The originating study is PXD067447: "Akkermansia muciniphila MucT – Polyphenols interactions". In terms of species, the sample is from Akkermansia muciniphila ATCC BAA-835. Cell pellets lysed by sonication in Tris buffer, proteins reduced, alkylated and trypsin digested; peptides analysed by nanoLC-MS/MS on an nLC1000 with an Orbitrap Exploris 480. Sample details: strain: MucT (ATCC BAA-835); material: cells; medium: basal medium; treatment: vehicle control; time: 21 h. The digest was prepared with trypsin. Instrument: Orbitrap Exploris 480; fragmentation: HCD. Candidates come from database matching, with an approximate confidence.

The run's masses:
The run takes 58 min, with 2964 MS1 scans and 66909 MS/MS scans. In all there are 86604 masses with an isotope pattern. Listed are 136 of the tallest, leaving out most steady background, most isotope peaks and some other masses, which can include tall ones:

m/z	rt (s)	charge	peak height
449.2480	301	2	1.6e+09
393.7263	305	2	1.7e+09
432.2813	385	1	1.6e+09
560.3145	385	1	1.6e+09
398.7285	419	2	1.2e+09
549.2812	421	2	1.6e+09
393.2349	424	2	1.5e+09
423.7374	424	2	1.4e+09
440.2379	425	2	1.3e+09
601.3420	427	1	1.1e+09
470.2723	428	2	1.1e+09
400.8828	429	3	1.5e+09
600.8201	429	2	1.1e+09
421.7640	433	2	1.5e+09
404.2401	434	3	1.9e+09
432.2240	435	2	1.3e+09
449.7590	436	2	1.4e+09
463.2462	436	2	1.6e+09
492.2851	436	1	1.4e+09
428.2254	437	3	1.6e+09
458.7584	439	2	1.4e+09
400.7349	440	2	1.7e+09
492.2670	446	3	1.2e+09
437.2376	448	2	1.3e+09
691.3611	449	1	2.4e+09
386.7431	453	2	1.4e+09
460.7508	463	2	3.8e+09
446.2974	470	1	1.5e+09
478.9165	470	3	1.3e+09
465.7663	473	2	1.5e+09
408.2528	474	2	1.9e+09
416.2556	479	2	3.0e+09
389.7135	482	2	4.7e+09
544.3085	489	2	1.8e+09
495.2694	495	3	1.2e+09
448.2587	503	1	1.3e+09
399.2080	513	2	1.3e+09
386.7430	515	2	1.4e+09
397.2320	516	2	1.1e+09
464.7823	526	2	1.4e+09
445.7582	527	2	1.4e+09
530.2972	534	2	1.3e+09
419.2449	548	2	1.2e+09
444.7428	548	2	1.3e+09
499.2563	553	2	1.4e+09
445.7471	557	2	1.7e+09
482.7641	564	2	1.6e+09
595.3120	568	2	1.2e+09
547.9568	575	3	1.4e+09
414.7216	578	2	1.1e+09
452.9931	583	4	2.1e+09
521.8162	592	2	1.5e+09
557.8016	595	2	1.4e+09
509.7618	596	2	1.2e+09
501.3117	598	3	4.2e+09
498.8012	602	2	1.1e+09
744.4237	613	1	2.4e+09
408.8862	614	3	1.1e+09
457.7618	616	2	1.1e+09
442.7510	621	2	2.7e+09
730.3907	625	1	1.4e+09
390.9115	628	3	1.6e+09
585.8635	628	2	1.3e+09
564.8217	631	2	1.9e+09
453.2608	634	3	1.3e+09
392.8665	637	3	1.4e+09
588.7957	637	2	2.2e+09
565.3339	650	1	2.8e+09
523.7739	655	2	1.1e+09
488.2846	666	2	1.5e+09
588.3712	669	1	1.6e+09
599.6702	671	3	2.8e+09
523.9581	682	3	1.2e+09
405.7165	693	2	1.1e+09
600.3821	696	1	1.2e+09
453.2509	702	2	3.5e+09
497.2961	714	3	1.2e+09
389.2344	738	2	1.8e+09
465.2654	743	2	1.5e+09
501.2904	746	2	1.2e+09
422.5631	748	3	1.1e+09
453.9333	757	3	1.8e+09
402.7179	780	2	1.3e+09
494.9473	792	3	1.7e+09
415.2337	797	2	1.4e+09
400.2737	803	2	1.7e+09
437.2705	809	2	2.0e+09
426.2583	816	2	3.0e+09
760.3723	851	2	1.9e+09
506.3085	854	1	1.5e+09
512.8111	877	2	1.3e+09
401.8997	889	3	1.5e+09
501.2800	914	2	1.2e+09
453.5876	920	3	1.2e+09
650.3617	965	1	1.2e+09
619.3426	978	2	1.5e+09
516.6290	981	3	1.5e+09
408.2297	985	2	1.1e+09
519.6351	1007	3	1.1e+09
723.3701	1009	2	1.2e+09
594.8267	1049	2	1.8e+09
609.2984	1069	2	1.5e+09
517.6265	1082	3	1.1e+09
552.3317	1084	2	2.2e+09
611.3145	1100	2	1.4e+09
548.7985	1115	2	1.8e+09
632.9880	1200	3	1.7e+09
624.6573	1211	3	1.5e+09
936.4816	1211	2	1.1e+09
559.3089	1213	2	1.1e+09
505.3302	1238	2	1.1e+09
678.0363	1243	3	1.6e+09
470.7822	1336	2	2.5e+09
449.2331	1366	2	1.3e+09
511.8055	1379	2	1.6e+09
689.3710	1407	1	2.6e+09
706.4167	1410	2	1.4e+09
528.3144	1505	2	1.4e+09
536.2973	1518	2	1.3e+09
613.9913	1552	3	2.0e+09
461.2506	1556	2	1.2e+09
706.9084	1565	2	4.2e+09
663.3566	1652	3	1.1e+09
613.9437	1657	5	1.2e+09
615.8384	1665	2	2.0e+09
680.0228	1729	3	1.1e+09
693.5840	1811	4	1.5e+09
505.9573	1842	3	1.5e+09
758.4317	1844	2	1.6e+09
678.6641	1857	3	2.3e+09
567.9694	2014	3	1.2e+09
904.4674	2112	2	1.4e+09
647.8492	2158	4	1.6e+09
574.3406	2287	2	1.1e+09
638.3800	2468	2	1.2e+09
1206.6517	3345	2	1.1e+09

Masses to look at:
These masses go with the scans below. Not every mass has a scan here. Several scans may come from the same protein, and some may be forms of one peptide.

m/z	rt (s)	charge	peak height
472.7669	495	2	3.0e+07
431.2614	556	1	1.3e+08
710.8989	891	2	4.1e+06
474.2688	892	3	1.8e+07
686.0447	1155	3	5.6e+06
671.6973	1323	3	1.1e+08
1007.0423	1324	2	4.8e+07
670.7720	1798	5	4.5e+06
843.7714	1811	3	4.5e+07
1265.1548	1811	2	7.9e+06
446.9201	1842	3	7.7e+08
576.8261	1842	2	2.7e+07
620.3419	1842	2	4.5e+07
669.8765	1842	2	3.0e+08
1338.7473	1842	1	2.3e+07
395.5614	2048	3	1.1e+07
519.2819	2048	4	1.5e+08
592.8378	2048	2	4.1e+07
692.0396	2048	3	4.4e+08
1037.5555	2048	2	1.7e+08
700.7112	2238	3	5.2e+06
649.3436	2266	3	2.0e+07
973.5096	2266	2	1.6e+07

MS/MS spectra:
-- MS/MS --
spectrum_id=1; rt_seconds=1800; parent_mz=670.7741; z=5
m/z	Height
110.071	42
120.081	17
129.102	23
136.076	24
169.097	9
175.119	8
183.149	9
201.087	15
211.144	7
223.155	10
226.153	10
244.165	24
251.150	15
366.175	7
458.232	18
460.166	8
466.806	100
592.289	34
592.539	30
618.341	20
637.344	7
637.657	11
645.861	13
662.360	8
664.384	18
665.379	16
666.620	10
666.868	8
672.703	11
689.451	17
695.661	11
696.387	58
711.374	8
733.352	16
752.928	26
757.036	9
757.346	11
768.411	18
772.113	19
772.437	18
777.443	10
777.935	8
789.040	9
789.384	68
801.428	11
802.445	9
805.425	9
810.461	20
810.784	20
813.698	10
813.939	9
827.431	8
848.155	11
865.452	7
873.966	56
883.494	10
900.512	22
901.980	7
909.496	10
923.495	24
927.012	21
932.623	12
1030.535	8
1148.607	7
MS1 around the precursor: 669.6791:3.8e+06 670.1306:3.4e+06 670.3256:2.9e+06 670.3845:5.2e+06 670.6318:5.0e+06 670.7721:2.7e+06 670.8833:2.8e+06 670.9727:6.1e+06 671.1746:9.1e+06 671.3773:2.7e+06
Candidate peptides:
1. VSLEKLSLYMRQSPNVLTQDDPRPLPKPK [90%]
Explained peaks: 244.165 [y2], 466.806 [y8 2+], 645.861 [y11 2+], 696.387 [y12 2+], 752.928 [y13 2+], 827.431 [y21 3+], 768.411 [b13 2+], 873.966 [b15 2+], 923.495 [b16 2+], 129.102 [y1-H2O], 226.153 [y2-H2O], 637.344 [y11-NH3 2+], 169.097 [b2-H2O], 865.452 [b15-NH3 2+], 460.166 [internal-TQDD], 136.076 [imm(Y)]

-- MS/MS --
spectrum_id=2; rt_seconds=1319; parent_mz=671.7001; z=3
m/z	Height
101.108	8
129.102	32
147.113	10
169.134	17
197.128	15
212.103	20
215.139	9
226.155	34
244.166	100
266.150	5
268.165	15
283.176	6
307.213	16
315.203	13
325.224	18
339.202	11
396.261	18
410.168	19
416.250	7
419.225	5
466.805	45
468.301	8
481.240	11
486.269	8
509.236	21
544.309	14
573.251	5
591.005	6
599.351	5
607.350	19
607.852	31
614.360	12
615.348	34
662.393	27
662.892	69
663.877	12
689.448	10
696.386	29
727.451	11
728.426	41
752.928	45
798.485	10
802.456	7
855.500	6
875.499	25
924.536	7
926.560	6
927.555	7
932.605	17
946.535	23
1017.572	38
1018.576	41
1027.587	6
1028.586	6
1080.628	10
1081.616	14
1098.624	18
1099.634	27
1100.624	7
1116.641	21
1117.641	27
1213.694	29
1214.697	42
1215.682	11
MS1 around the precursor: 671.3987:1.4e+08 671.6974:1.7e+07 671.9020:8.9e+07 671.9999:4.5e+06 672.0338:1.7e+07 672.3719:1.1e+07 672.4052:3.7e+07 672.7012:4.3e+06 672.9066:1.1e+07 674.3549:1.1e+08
Relative to scan 1, the neutral mass is about 1336.76 Da lighter. The peaks in common include that scan's y2, y8 2+, y12 2+ and y13 2+.
Candidate peptides:
1. (pyro)-QSPNVLTQDDPRPLPKPK [90%]
Explained peaks: 147.113 [y1], 244.166 [y2], 932.605 [y8], 466.805 [y8 2+], 696.386 [y12 2+], 752.928 [y13 2+], 802.456 [y14 2+], 410.168 [b4], 509.236 [b5], 129.102 [y1-H2O], 481.240 [a5], 689.448 [internal-PRPLPK], 101.108 [imm(K)]
Probably co-isolated: KPVAAFIAGATAPK (2+, m/z 671.40): 226.155 [b2], 315.203 [y3], 325.224 [b3], 396.261 [b4], 416.250 [y4], 544.309 [y6], 615.348 [y7], 727.451 [b7], 728.426 [y8], 798.485 [b8], 875.499 [y9], 946.535 [y10], 1017.572 [y11], 1027.587 [b11], 1098.624 [b12], 1116.641 [y12], 1213.694 [y13]

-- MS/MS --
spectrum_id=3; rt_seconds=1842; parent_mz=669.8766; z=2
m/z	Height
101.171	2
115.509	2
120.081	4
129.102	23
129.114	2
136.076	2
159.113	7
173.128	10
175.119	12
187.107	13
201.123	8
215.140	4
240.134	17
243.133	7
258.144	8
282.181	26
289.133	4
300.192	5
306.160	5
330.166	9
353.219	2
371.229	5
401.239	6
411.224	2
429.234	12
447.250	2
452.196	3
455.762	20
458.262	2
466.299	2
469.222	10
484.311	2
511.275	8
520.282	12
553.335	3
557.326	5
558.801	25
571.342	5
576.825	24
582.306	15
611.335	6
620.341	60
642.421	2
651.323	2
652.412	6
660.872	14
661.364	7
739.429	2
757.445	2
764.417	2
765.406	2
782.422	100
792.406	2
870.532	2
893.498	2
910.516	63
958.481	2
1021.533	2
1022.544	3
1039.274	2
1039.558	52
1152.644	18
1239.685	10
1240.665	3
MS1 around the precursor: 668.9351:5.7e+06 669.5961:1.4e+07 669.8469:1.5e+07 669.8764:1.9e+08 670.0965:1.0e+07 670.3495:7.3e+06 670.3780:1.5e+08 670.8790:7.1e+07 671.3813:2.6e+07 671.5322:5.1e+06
Candidate peptides:
1. VSLEKLSLYMR [99%]
Explained peaks: 175.119 [y1], 306.160 [y2], 469.222 [y3], 582.306 [y4], 782.422 [y6], 910.516 [y7], 455.762 [y7 2+], 1039.558 [y8], 520.282 [y8 2+], 1152.644 [y9], 576.825 [y9 2+], 1239.685 [y10], 620.341 [y10 2+], 187.107 [b2], 300.192 [b3], 429.234 [b4], 557.326 [b5], 757.445 [b7], 870.532 [b8], 289.133 [y2-NH3], 452.196 [y3-NH3], 651.323 [y5-H2O], 764.417 [y6-H2O], 893.498 [y7-NH3], 447.250 [y7-NH3 2+], 511.275 [y8-H2O 2+], 611.335 [y10-H2O 2+], 282.181 [b3-H2O], 411.224 [b4-H2O], 739.429 [b7-H2O], 159.113 [a2], 401.239 [a4], 660.872 [parent-H2O 2+], 661.364 [parent-NH3 2+], 173.128 [internal-SL-CO], 201.123 [internal-SL], 215.140 [internal-LE-CO], 240.134 [internal-EK-H2O], 243.133 [internal-LE], 258.144 [internal-EK], 330.166 [internal-SLE], 353.219 [internal-LEK-H2O], 371.229 [internal-LEK], 458.262 [internal-SLEK], 484.311 [internal-LEKL], 129.114 [imm(R)], 136.076 [imm(Y)]

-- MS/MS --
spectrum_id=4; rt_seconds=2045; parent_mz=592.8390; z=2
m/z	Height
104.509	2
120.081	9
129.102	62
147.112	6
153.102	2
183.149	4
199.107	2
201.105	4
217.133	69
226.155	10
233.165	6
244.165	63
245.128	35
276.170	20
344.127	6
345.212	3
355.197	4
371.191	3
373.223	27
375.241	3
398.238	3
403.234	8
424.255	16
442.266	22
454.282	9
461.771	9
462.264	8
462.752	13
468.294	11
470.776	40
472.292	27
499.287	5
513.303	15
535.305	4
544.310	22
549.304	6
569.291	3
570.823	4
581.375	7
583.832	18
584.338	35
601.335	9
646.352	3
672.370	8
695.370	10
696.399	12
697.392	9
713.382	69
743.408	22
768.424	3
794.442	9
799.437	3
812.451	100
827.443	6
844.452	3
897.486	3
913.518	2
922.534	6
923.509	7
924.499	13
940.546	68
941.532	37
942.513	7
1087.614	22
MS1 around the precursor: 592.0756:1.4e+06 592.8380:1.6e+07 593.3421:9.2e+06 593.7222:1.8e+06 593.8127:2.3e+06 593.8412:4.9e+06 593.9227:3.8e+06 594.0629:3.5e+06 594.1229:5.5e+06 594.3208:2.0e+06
Candidate peptides:
1. PFKVEAAPTPK [99%]
Explained peaks: 147.112 [y1], 244.165 [y2], 345.212 [y3], 442.266 [y4], 513.303 [y5], 584.338 [y6], 713.382 [y7], 812.451 [y8], 940.546 [y9], 470.776 [y9 2+], 1087.614 [y10], 544.310 [y10 2+], 245.128 [b2], 373.223 [b3], 472.292 [b4], 601.335 [b5], 672.370 [b6], 743.408 [b7], 129.102 [y1-H2O], 226.155 [y2-H2O], 424.255 [y4-H2O], 695.370 [y7-H2O], 794.442 [y8-H2O], 922.534 [y9-H2O], 461.771 [y9-H2O 2+], 462.264 [y9-NH3 2+], 535.305 [y10-H2O 2+], 454.282 [b4-H2O], 217.133 [a2], 583.832 [parent-H2O 2+], 199.107 [internal-PT], 276.170 [internal-FK], 371.191 [internal-VEAA], 375.241 [internal-FKV], 120.081 [imm(F)]

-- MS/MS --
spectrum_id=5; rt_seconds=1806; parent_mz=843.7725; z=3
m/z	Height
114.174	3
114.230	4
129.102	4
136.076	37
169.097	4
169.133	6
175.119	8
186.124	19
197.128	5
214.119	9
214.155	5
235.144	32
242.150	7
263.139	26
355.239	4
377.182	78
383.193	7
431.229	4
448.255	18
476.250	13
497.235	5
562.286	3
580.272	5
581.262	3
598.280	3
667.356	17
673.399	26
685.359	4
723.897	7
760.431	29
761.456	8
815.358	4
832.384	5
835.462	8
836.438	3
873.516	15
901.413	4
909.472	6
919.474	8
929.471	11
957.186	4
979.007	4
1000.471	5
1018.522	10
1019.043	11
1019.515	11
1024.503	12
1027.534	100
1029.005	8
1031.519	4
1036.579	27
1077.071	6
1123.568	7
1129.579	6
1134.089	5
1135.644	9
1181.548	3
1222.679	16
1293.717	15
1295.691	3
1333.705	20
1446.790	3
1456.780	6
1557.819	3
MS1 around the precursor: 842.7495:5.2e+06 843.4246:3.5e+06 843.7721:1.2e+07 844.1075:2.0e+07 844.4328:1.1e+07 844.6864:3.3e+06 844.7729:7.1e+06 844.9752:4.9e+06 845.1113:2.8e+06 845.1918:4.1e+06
Candidate peptides:
1. YVNVPVGENTYASVYLSPSSVKR [99%]
Explained peaks: 175.119 [y1], 673.399 [y6], 760.431 [y7], 873.516 [y8], 1036.579 [y9], 1135.644 [y10], 1222.679 [y11], 1293.717 [y12], 1456.780 [y13], 1557.819 [y14], 836.438 [y15 2+], 929.471 [y17 2+], 979.007 [y18 2+], 1027.534 [y19 2+], 1077.071 [y20 2+], 1134.089 [y21 2+], 263.139 [b2], 377.182 [b3], 476.250 [b4], 1018.522 [y19-H2O 2+], 235.144 [a2], 448.255 [a4], 169.133 [internal-VP-CO], 186.124 [internal-VN-CO], 197.128 [internal-VP], 214.119 [internal-VN], 383.193 [internal-PVGE], 497.235 [internal-PVGEN], 598.280 [internal-PVGENT], 136.076 [imm(Y)]

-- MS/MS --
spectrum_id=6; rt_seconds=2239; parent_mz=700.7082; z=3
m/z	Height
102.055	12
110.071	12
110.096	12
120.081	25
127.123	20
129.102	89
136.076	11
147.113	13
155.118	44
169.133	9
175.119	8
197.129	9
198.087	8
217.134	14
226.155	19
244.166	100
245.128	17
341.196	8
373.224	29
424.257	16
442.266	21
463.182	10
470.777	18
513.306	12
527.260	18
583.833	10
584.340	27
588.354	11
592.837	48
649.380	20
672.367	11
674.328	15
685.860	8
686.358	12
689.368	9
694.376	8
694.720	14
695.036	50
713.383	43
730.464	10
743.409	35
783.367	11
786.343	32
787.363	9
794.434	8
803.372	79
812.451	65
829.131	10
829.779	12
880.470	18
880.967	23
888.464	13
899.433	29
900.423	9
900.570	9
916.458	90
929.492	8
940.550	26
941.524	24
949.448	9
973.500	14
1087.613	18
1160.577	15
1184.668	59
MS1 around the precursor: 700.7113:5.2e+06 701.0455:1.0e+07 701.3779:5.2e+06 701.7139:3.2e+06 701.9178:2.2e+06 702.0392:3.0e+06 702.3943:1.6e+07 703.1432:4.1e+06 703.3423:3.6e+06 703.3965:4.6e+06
Compared with scan 4, this peptide measures about 915.44 Da heavier. Recurring here: that scan's y4, y5, y6, y7, y8, y9, y9 2+ and y10. Moved by the same mass: that scan's b2 to 1160.577 (b9 here).
Candidate peptides:
1. (+26)-KWADFEIPFKVEAAPTPK [90%]
Explained peaks: 147.113 [y1], 244.166 [y2], 442.266 [y4], 513.306 [y5], 584.340 [y6], 713.383 [y7], 812.451 [y8], 940.550 [y9], 470.777 [y9 2+], 1087.613 [y10], 1184.668 [y11], 592.837 [y11 2+], 649.380 [y12 2+], 880.470 [y16 2+], 973.500 [y17 2+], 155.118 [b1], 341.196 [b2], 527.260 [b4], 674.328 [b5], 803.372 [b6], 916.458 [b7], 1160.577 [b9], 694.376 [b11 2+], 129.102 [y1-H2O], 226.155 [y2-H2O], 424.257 [y4-H2O], 794.434 [y8-H2O], 583.833 [y11-H2O 2+], 786.343 [b6-NH3], 899.433 [b7-NH3], 685.860 [b11-NH3 2+], 127.123 [a1], 888.464 [a7], 695.036 [parent-NH3 3+], 217.134 [internal-PF-CO], 245.128 [internal-PF], 373.224 [internal-PFK], 463.182 [internal-ADFE], 672.367 [internal-PFKVEA], 102.055 [imm(E)], 120.081 [imm(F)], 686.358 [b11-NH3 2+ isotope], 880.967 [y16 2+ isotope]

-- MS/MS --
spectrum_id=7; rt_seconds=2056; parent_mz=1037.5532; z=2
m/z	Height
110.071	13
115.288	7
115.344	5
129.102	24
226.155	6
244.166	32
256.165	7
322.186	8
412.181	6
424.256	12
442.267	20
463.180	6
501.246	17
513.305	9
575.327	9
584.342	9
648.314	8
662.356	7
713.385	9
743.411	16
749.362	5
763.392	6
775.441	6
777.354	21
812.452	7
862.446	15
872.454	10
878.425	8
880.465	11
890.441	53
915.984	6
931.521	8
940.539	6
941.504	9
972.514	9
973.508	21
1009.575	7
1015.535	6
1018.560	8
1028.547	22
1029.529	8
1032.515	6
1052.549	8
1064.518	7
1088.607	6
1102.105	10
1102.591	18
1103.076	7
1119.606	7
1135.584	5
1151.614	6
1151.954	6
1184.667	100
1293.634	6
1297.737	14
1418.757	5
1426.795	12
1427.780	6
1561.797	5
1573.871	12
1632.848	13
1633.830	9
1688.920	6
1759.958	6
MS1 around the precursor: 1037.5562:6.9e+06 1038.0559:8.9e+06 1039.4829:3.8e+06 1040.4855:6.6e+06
Against scan 6, the neutral mass is about 26.01 Da lighter. Recurring here: scan 6's y5, y6, y7, y8, y9, y11, y16 2+ and y17 2+. Moved by the same mass: that scan's b4 to 501.246, b5 to 648.314, b6 to 777.354, b7 to 890.441.
Candidate peptides:
1. KWADFEIPFKVEAAPTPK [99%]
Explained peaks: 244.166 [y2], 442.267 [y4], 513.305 [y5], 584.342 [y6], 713.385 [y7], 812.452 [y8], 940.539 [y9], 1184.667 [y11], 1297.737 [y12], 1426.795 [y13], 1573.871 [y14], 880.465 [y16 2+], 973.508 [y17 2+], 501.246 [b4], 648.314 [b5], 777.354 [b6], 890.441 [b7], 1561.797 [b13], 1632.848 [b14], 915.984 [b16 2+], 129.102 [y1-H2O], 226.155 [y2-H2O], 424.256 [y4-H2O], 749.362 [a6], 862.446 [a7], 1028.547 [parent-H2O 2+], 463.180 [internal-ADFE]

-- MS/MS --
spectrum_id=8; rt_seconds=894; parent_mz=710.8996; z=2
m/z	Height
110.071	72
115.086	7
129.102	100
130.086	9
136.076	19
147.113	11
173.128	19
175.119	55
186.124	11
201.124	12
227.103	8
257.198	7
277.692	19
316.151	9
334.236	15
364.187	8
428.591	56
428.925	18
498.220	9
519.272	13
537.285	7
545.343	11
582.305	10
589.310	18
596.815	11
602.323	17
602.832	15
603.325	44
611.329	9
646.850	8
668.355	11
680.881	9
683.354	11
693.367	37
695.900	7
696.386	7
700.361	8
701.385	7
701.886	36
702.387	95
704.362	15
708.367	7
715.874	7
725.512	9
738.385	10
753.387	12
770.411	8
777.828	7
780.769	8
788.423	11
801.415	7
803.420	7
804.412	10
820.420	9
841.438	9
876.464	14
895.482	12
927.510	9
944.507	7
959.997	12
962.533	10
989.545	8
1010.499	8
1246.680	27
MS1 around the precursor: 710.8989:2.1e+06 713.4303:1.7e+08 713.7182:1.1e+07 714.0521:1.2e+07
Candidate peptides:
1. SLYLRNEKLER [95%]
Explained peaks: 175.119 [y1], 545.343 [y4], 788.423 [y6], 201.124 [b2], 364.187 [b3], 876.464 [b7], 1246.680 [b10], 770.411 [y6-H2O], 927.510 [y7-NH3], 602.323 [y9-NH3 2+], 173.128 [a2], 701.886 [parent-H2O 2+], 702.387 [parent-NH3 2+], 136.076 [imm(Y)]

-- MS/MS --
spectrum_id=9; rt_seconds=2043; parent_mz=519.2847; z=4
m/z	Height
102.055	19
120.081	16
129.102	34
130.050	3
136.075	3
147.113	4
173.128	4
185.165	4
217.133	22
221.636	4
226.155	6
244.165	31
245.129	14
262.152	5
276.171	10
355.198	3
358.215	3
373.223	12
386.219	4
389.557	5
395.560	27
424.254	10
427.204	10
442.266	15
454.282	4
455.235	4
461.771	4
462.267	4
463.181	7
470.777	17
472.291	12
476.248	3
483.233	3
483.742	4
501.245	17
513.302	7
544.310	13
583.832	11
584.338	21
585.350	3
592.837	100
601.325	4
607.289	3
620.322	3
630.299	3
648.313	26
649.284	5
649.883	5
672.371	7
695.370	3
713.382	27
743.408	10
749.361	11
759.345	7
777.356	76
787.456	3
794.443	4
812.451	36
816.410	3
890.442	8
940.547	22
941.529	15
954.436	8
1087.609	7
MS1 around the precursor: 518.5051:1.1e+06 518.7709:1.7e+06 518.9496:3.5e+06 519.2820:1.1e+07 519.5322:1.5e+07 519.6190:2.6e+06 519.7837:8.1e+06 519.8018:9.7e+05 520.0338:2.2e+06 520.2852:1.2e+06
The same neutral mass as scan 7, at another charge and at about the same time. The peaks in common include that scan's b7, y2, y4, y5, y6, y7, y8 and y9.
Candidate peptides:
1. KWADFEIPFKVEAAPTPK [90%]
Explained peaks: 147.113 [y1], 244.165 [y2], 442.266 [y4], 221.636 [y4 2+], 513.302 [y5], 584.338 [y6], 713.382 [y7], 812.451 [y8], 940.547 [y9], 470.777 [y9 2+], 1087.609 [y10], 544.310 [y10 2+], 592.837 [y11 2+], 395.560 [y11 3+], 386.219 [b3], 501.245 [b4], 648.313 [b5], 777.356 [b6], 890.442 [b7], 129.102 [y1-H2O], 226.155 [y2-H2O], 424.254 [y4-H2O], 695.370 [y7-H2O], 794.443 [y8-H2O], 461.771 [y9-H2O 2+], 462.267 [y9-NH3 2+], 583.832 [y11-H2O 2+], 483.233 [b4-H2O], 630.299 [b5-H2O], 759.345 [b6-H2O], 620.322 [a5], 749.361 [a6], 217.133 [internal-PF-CO], 245.129 [internal-PF], 276.171 [internal-FK], 358.215 [internal-IPF], 373.223 [internal-PFK], 463.181 [internal-ADFE], 472.291 [internal-PFKV], 672.371 [internal-PFKVEA], 102.055 [imm(E)], 120.081 [imm(F)]

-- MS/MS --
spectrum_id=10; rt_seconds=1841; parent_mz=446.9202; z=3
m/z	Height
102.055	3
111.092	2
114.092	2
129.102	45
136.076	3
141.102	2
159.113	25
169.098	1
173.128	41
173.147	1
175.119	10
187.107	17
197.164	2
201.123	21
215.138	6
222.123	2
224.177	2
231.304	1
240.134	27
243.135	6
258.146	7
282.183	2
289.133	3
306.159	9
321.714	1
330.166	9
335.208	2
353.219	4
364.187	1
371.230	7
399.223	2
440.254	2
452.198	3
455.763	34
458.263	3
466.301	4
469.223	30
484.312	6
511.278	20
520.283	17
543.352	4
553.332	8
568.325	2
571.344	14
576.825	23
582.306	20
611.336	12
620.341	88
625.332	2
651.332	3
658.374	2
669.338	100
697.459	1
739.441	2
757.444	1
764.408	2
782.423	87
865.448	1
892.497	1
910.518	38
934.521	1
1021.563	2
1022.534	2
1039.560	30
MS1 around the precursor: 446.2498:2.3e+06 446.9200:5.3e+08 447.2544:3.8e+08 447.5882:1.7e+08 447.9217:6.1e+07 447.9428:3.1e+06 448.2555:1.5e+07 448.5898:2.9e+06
The same neutral mass as scan 3, at another charge and at about the same time. The peaks in common include that scan's y4, y6, y7, y7 2+, y8, y8 2+, y9 2+ and y10 2+.
Candidate peptides:
1. VSLEKLSLYMR [99%]
Explained peaks: 175.119 [y1], 306.159 [y2], 469.223 [y3], 582.306 [y4], 669.338 [y5], 782.423 [y6], 910.518 [y7], 455.763 [y7 2+], 1039.560 [y8], 520.283 [y8 2+], 576.825 [y9 2+], 620.341 [y10 2+], 187.107 [b2], 757.444 [b7], 289.133 [y2-NH3], 452.198 [y3-NH3], 651.332 [y5-H2O], 764.408 [y6-H2O], 1022.534 [y8-NH3], 511.278 [y8-H2O 2+], 611.336 [y10-H2O 2+], 169.098 [b2-H2O], 282.183 [b3-H2O], 739.441 [b7-H2O], 159.113 [a2], 173.128 [internal-SL-CO], 201.123 [internal-SL], 215.138 [internal-LE-CO], 240.134 [internal-EK-H2O], 243.135 [internal-LE], 258.146 [internal-EK], 330.166 [internal-SLE], 353.219 [internal-LEK-H2O], 364.187 [internal-SLY], 371.230 [internal-LEK], 458.263 [internal-SLEK], 484.312 [internal-LEKL], 102.055 [imm(E)], 136.076 [imm(Y)]

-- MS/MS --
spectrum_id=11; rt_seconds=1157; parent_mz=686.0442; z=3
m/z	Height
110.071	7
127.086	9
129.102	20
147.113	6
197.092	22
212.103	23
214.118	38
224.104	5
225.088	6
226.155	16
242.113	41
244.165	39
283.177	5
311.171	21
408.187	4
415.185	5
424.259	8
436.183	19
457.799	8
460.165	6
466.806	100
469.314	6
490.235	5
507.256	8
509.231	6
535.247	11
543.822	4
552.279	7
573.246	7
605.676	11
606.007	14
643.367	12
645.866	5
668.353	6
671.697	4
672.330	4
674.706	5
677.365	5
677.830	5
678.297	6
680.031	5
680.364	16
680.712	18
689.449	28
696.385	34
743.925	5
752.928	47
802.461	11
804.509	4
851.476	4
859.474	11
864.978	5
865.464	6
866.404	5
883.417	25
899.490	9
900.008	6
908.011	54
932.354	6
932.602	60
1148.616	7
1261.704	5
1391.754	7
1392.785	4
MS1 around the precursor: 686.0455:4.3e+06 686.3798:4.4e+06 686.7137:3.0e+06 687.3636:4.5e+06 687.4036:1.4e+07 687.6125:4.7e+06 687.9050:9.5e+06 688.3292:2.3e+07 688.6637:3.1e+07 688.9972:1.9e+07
Against scan 2, the neutral mass is about 43.03 Da heavier. Shared peaks include scan 2's y1, y2, y8, y8 2+, y12 2+, y13 2+ and y14 2+. Moved by the same mass: that scan's b5 to 552.279.
Candidate peptides:
1. (+26)-QSPNVLTQDDPRPLPKPK [80%]
2. something unlisted [20%]
Explained peaks: 147.113 [y1], 244.165 [y2], 469.314 [y4], 932.602 [y8], 466.806 [y8 2+], 645.866 [y11 2+], 1391.754 [y12], 696.385 [y12 2+], 752.928 [y13 2+], 802.461 [y14 2+], 859.474 [y15 2+], 908.011 [y16 2+], 605.676 [y16 3+], 242.113 [b2], 552.279 [b5], 129.102 [y1-H2O], 226.155 [y2-H2O], 743.925 [y13-H2O 2+], 899.490 [y16-NH3 2+], 224.104 [b2-H2O], 225.088 [b2-NH3], 436.183 [b4-NH3], 535.247 [b5-NH3], 127.086 [a1], 214.118 [a2], 311.171 [a3], 680.364 [parent-NH3 3+], 212.103 [internal-PN], 424.259 [internal-PNVL], 460.165 [internal-TQDD], 689.449 [internal-PRPLPK], 606.007 [y16 3+ isotope]

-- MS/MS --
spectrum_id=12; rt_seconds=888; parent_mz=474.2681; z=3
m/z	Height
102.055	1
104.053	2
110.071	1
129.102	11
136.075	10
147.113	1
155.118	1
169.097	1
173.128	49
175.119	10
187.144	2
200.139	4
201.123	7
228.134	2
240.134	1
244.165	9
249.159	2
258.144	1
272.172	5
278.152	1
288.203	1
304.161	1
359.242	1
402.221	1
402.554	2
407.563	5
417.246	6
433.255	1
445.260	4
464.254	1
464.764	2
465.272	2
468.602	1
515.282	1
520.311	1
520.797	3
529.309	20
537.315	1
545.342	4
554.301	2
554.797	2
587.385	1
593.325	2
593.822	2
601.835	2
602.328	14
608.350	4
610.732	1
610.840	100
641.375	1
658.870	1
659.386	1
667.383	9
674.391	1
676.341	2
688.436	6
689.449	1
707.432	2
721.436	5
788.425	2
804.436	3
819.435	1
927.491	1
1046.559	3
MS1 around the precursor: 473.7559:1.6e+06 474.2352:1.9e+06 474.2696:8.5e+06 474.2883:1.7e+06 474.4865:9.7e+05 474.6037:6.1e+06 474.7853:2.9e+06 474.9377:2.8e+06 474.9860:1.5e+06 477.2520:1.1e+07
Same neutral mass as scan 8, in a different charge state and at about the same time. Recurring here: scan 8's b2, y1, y4 and y6.
Candidate peptides:
1. SLYLRNEKLER [99%]
Explained peaks: 175.119 [y1], 304.161 [y2], 417.246 [y3], 545.342 [y4], 788.425 [y6], 529.309 [y8 2+], 610.840 [y9 2+], 407.563 [y9 3+], 667.383 [y10 2+], 445.260 [y10 3+], 201.123 [b2], 927.491 [y7-NH3], 464.254 [y7-NH3 2+], 520.797 [y8-NH3 2+], 601.835 [y9-H2O 2+], 602.328 [y9-NH3 2+], 658.870 [y10-NH3 2+], 173.128 [a2], 240.134 [internal-EK-H2O], 258.144 [internal-EK], 433.255 [internal-YLR], 102.055 [imm(E)], 136.075 [imm(Y)]

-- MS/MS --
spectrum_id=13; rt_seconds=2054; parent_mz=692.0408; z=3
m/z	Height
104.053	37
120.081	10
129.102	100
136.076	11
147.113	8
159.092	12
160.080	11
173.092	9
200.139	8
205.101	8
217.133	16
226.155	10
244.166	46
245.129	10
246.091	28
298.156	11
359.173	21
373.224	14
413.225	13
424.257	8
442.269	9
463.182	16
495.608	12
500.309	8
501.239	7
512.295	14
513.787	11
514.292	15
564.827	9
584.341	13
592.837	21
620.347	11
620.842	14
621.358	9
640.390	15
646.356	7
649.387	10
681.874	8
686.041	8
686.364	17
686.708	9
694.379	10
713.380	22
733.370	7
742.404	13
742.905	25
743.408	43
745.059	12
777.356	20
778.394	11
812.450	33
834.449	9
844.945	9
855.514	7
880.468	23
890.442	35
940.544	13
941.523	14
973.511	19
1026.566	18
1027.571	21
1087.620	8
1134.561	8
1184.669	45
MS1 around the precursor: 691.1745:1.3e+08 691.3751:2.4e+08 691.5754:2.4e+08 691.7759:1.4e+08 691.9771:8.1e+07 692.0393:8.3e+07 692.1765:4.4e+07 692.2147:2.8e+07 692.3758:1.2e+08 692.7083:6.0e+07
Same neutral mass as scan 7, at another charge and at about the same time. Recurring here: scan 7's y4, y6, y7, y8, y9, y11, y16 2+ and y17 2+.
Candidate peptides:
1. KWADFEIPFKVEAAPTPK [99%]
Explained peaks: 147.113 [y1], 244.166 [y2], 442.269 [y4], 584.341 [y6], 713.380 [y7], 812.450 [y8], 940.544 [y9], 1087.620 [y10], 1184.669 [y11], 592.837 [y11 2+], 649.387 [y12 2+], 844.945 [y15 2+], 880.468 [y16 2+], 973.511 [y17 2+], 501.239 [b4], 777.356 [b6], 890.442 [b7], 1134.561 [b9], 129.102 [y1-H2O], 226.155 [y2-H2O], 424.257 [y4-H2O], 298.156 [b2-NH3], 686.041 [parent-H2O 3+], 686.364 [parent-NH3 3+], 373.224 [internal-PFK], 463.182 [internal-ADFE], 120.081 [imm(F)], 159.092 [imm(W)]
Probably co-isolated: MNIINKIEQEQLKADVTPFNVGDTIKVHTR (5+, m/z 691.17): 246.091 [b2], 359.173 [b3], 413.225 [y3], 512.295 [y4], 640.390 [y5], 1026.566 [y9]

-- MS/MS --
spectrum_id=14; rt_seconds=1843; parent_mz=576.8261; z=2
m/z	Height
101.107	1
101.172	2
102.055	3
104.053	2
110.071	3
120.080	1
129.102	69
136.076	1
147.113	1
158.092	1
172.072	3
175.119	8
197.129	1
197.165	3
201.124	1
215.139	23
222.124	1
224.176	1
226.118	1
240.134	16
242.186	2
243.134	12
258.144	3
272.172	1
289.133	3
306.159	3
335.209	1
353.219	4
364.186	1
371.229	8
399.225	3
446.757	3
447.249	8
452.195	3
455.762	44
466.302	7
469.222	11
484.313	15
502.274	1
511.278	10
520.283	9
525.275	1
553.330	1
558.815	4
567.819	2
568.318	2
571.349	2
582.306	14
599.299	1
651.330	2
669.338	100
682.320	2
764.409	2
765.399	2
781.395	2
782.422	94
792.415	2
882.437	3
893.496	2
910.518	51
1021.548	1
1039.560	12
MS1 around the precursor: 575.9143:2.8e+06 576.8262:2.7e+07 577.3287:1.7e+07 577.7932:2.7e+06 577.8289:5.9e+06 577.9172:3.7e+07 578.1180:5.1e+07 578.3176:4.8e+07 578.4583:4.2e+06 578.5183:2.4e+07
Relative to scan 3, the neutral mass is about 186.10 Da lighter. The two peak together, so the shorter may have broken off the longer in the ion source. Recurring here: that scan's y2, y3, y4, y6, y7, y7 2+, y8 and y8 2+. Shifted by that mass: scan 3's b4 to 243.134 (b2 here), b5 to 371.229 (b3 here), b7 to 571.349 (b5 here).
Candidate peptides:
1. LEKLSLYMR [99%]
Explained peaks: 175.119 [y1], 306.159 [y2], 469.222 [y3], 582.306 [y4], 669.338 [y5], 782.422 [y6], 910.518 [y7], 455.762 [y7 2+], 1039.560 [y8], 520.283 [y8 2+], 243.134 [b2], 371.229 [b3], 484.313 [b4], 571.349 [b5], 158.092 [y1-NH3], 289.133 [y2-NH3], 452.195 [y3-NH3], 651.330 [y5-H2O], 764.409 [y6-H2O], 765.399 [y6-NH3], 893.496 [y7-NH3], 446.757 [y7-H2O 2+], 447.249 [y7-NH3 2+], 1021.548 [y8-H2O], 511.278 [y8-H2O 2+], 353.219 [b3-H2O], 466.302 [b4-H2O], 553.330 [b5-H2O], 215.139 [a2], 567.819 [parent-H2O 2+], 568.318 [parent-NH3 2+], 201.124 [internal-LS], 240.134 [internal-EK-H2O], 242.186 [internal-KL], 258.144 [internal-EK], 364.186 [internal-SLY], 101.107 [imm(K)], 102.055 [imm(E)], 104.053 [imm(M)], 136.076 [imm(Y)]

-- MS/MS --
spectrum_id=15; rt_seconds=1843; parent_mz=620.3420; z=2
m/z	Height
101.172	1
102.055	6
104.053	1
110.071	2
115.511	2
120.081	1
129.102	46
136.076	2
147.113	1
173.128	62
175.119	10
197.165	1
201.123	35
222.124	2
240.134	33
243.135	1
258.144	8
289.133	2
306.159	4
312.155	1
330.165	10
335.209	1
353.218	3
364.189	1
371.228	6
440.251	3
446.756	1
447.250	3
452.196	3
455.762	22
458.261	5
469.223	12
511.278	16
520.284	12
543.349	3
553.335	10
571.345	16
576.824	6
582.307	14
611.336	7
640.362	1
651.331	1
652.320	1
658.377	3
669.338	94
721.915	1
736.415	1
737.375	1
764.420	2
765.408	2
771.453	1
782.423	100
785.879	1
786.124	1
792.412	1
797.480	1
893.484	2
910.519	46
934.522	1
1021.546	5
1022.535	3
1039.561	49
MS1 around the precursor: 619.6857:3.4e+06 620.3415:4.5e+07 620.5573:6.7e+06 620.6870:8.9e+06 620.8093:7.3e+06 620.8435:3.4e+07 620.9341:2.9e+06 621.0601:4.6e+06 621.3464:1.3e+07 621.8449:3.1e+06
Against scan 14, the neutral mass is about 87.03 Da heavier. The two peak together, so the shorter may have broken off the longer in the ion source. Shared peaks include that scan's y3, y4, y5, y6, y7, y7 2+, y8 and y8 2+. Moved by the same mass: that scan's b2 to 330.165 (b3 here), b3 to 458.261 (b4 here), b4 to 571.345 (b5 here), b5 to 658.377 (b6 here).
Candidate peptides:
1. SLEKLSLYMR [99%]
Explained peaks: 175.119 [y1], 306.159 [y2], 469.223 [y3], 582.307 [y4], 669.338 [y5], 782.423 [y6], 910.519 [y7], 455.762 [y7 2+], 1039.561 [y8], 520.284 [y8 2+], 576.824 [y9 2+], 201.123 [b2], 330.165 [b3], 458.261 [b4], 571.345 [b5], 658.377 [b6], 934.522 [b8], 289.133 [y2-NH3], 452.196 [y3-NH3], 651.331 [y5-H2O], 893.484 [y7-NH3], 446.756 [y7-H2O 2+], 447.250 [y7-NH3 2+], 1021.546 [y8-H2O], 1022.535 [y8-NH3], 511.278 [y8-H2O 2+], 312.155 [b3-H2O], 440.251 [b4-H2O], 553.335 [b5-H2O], 640.362 [b6-H2O], 173.128 [a2], 543.349 [a5], 611.336 [parent-H2O 2+], 240.134 [internal-EK-H2O], 243.135 [internal-LE], 258.144 [internal-EK], 353.218 [internal-LEK-H2O], 364.189 [internal-SLY], 371.228 [internal-LEK], 102.055 [imm(E)], 104.053 [imm(M)], 136.076 [imm(Y)]

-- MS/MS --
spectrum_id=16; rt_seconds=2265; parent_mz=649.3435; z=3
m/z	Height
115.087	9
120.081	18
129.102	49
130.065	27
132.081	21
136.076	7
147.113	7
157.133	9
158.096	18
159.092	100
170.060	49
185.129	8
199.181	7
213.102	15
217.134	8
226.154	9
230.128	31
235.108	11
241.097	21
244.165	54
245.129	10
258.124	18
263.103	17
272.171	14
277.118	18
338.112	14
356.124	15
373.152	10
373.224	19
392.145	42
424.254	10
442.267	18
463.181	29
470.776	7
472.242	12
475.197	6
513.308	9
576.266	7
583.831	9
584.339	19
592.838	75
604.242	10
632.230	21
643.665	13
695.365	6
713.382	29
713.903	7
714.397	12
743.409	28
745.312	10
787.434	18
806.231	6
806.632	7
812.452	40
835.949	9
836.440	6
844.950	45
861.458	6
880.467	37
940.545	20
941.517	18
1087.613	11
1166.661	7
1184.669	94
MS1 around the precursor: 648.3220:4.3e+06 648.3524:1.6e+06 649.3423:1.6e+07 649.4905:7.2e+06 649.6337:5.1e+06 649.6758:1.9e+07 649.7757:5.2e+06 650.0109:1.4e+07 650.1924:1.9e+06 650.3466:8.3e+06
Against scan 7, this peptide measures about 128.08 Da lighter. Shared peaks include that scan's y4, y5, y6, y7, y8, y9, y11 and y16 2+.
Candidate peptides:
1. WADFEIPFKVEAAPTPK [99%]
Explained peaks: 147.113 [y1], 244.165 [y2], 442.267 [y4], 513.308 [y5], 584.339 [y6], 713.382 [y7], 812.452 [y8], 940.545 [y9], 470.776 [y9 2+], 1087.613 [y10], 1184.669 [y11], 592.838 [y11 2+], 713.903 [y13 2+], 787.434 [y14 2+], 844.950 [y15 2+], 880.467 [y16 2+], 258.124 [b2], 373.152 [b3], 129.102 [y1-H2O], 226.154 [y2-H2O], 424.254 [y4-H2O], 695.365 [y7-H2O], 1166.661 [y11-H2O], 583.831 [y11-H2O 2+], 835.949 [y15-H2O 2+], 836.440 [y15-NH3 2+], 230.128 [a2], 643.665 [parent-NH3 3+], 217.134 [internal-PF-CO], 235.108 [internal-DF-CO], 245.129 [internal-PF], 263.103 [internal-DF], 277.118 [internal-FE], 373.224 [internal-PFK], 392.145 [internal-DFE], 463.181 [internal-ADFE], 120.081 [imm(F)], 159.092 [imm(W)]

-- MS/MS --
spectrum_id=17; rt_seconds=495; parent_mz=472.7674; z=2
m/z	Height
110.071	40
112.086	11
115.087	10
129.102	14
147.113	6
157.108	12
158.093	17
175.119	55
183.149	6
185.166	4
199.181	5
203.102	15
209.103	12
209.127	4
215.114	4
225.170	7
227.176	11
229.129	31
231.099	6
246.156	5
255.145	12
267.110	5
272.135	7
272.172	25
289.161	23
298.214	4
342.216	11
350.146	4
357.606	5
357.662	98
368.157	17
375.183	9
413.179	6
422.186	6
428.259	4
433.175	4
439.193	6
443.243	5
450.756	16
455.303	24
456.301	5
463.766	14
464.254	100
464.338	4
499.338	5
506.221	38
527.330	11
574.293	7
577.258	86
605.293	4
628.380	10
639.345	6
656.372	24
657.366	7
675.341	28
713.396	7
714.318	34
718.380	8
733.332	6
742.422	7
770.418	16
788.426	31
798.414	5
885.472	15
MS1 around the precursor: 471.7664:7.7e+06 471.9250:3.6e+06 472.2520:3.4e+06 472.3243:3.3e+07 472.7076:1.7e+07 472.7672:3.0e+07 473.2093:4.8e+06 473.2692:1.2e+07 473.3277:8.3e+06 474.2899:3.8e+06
Candidate peptides:
1. RITGVEGGR [99%]
Explained peaks: 175.119 [y1], 289.161 [y3], 574.293 [y6], 675.341 [y7], 788.426 [y8], 428.259 [b4], 527.330 [b5], 656.372 [b6], 713.396 [b7], 770.418 [b8], 157.108 [y1-H2O], 158.093 [y1-NH3], 215.114 [y2-NH3], 272.135 [y3-NH3], 639.345 [b6-NH3], 499.338 [a5], 628.380 [a6], 742.422 [a8], 463.766 [parent-H2O 2+], 464.254 [parent-NH3 2+], 112.086 [imm(R-NH3)]
Probably co-isolated: TEHAMCPR (2+, m/z 472.71): 231.099 [b2], 272.172 [y2], 368.157 [b3], 375.183 [y3], 439.193 [b4], 506.221 [y4], 577.258 [y5], 714.318 [y6]

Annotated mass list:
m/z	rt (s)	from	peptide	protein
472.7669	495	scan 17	RITGVEGGR	Uncharacterized protein (B2UR43)
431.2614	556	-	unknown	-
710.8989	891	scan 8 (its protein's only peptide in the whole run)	SLYLRNEKLER	ApaG domain-containing protein (B2UMN0) (rests on one peptide)
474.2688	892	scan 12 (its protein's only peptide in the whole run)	SLYLRNEKLER	ApaG domain-containing protein (B2UMN0) (rests on one peptide)
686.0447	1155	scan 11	(+26)-QSPNVLTQDDPRPLPKPK (uncertain)	Uncharacterized protein (B2UR43), if the peptide is right
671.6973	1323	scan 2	(pyro)-QSPNVLTQDDPRPLPKPK	Uncharacterized protein (B2UR43)
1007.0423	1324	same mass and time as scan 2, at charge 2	(pyro)-QSPNVLTQDDPRPLPKPK	Uncharacterized protein (B2UR43)
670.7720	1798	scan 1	VSLEKLSLYMRQSPNVLTQDDPRPLPKPK	Uncharacterized protein (B2UR43)
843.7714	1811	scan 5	YVNVPVGENTYASVYLSPSSVKR	Uncharacterized protein (B2UR43)
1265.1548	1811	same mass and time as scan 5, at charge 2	YVNVPVGENTYASVYLSPSSVKR	Uncharacterized protein (B2UR43)
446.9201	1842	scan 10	VSLEKLSLYMR	Uncharacterized protein (B2UR43)
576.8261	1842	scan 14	LEKLSLYMR	Uncharacterized protein (B2UR43)
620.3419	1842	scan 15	SLEKLSLYMR	Uncharacterized protein (B2UR43)
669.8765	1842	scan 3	VSLEKLSLYMR	Uncharacterized protein (B2UR43)
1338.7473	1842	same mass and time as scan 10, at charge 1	VSLEKLSLYMR	Uncharacterized protein (B2UR43)
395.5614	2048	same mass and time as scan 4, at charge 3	PFKVEAAPTPK	Uncharacterized protein (B2UR43)
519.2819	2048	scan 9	KWADFEIPFKVEAAPTPK	Uncharacterized protein (B2UR43)
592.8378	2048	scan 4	PFKVEAAPTPK	Uncharacterized protein (B2UR43)
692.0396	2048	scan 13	KWADFEIPFKVEAAPTPK	Uncharacterized protein (B2UR43)
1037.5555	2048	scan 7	KWADFEIPFKVEAAPTPK	Uncharacterized protein (B2UR43)
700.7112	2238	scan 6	(+26)-KWADFEIPFKVEAAPTPK	Uncharacterized protein (B2UR43)
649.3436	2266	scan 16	WADFEIPFKVEAAPTPK	Uncharacterized protein (B2UR43)
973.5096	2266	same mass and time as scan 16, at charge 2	WADFEIPFKVEAAPTPK	Uncharacterized protein (B2UR43)

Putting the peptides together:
- Scans 1, 2, 3, 4, 5, 6, 7, 9, 10, 13, 14, 15, 16 and 17: 10 peptides of Uncharacterized protein (Amuc_1102, B2UR43). These scans cover residues 35-81 and 114-144 of its 238 residues. Scan 11 may belong here too.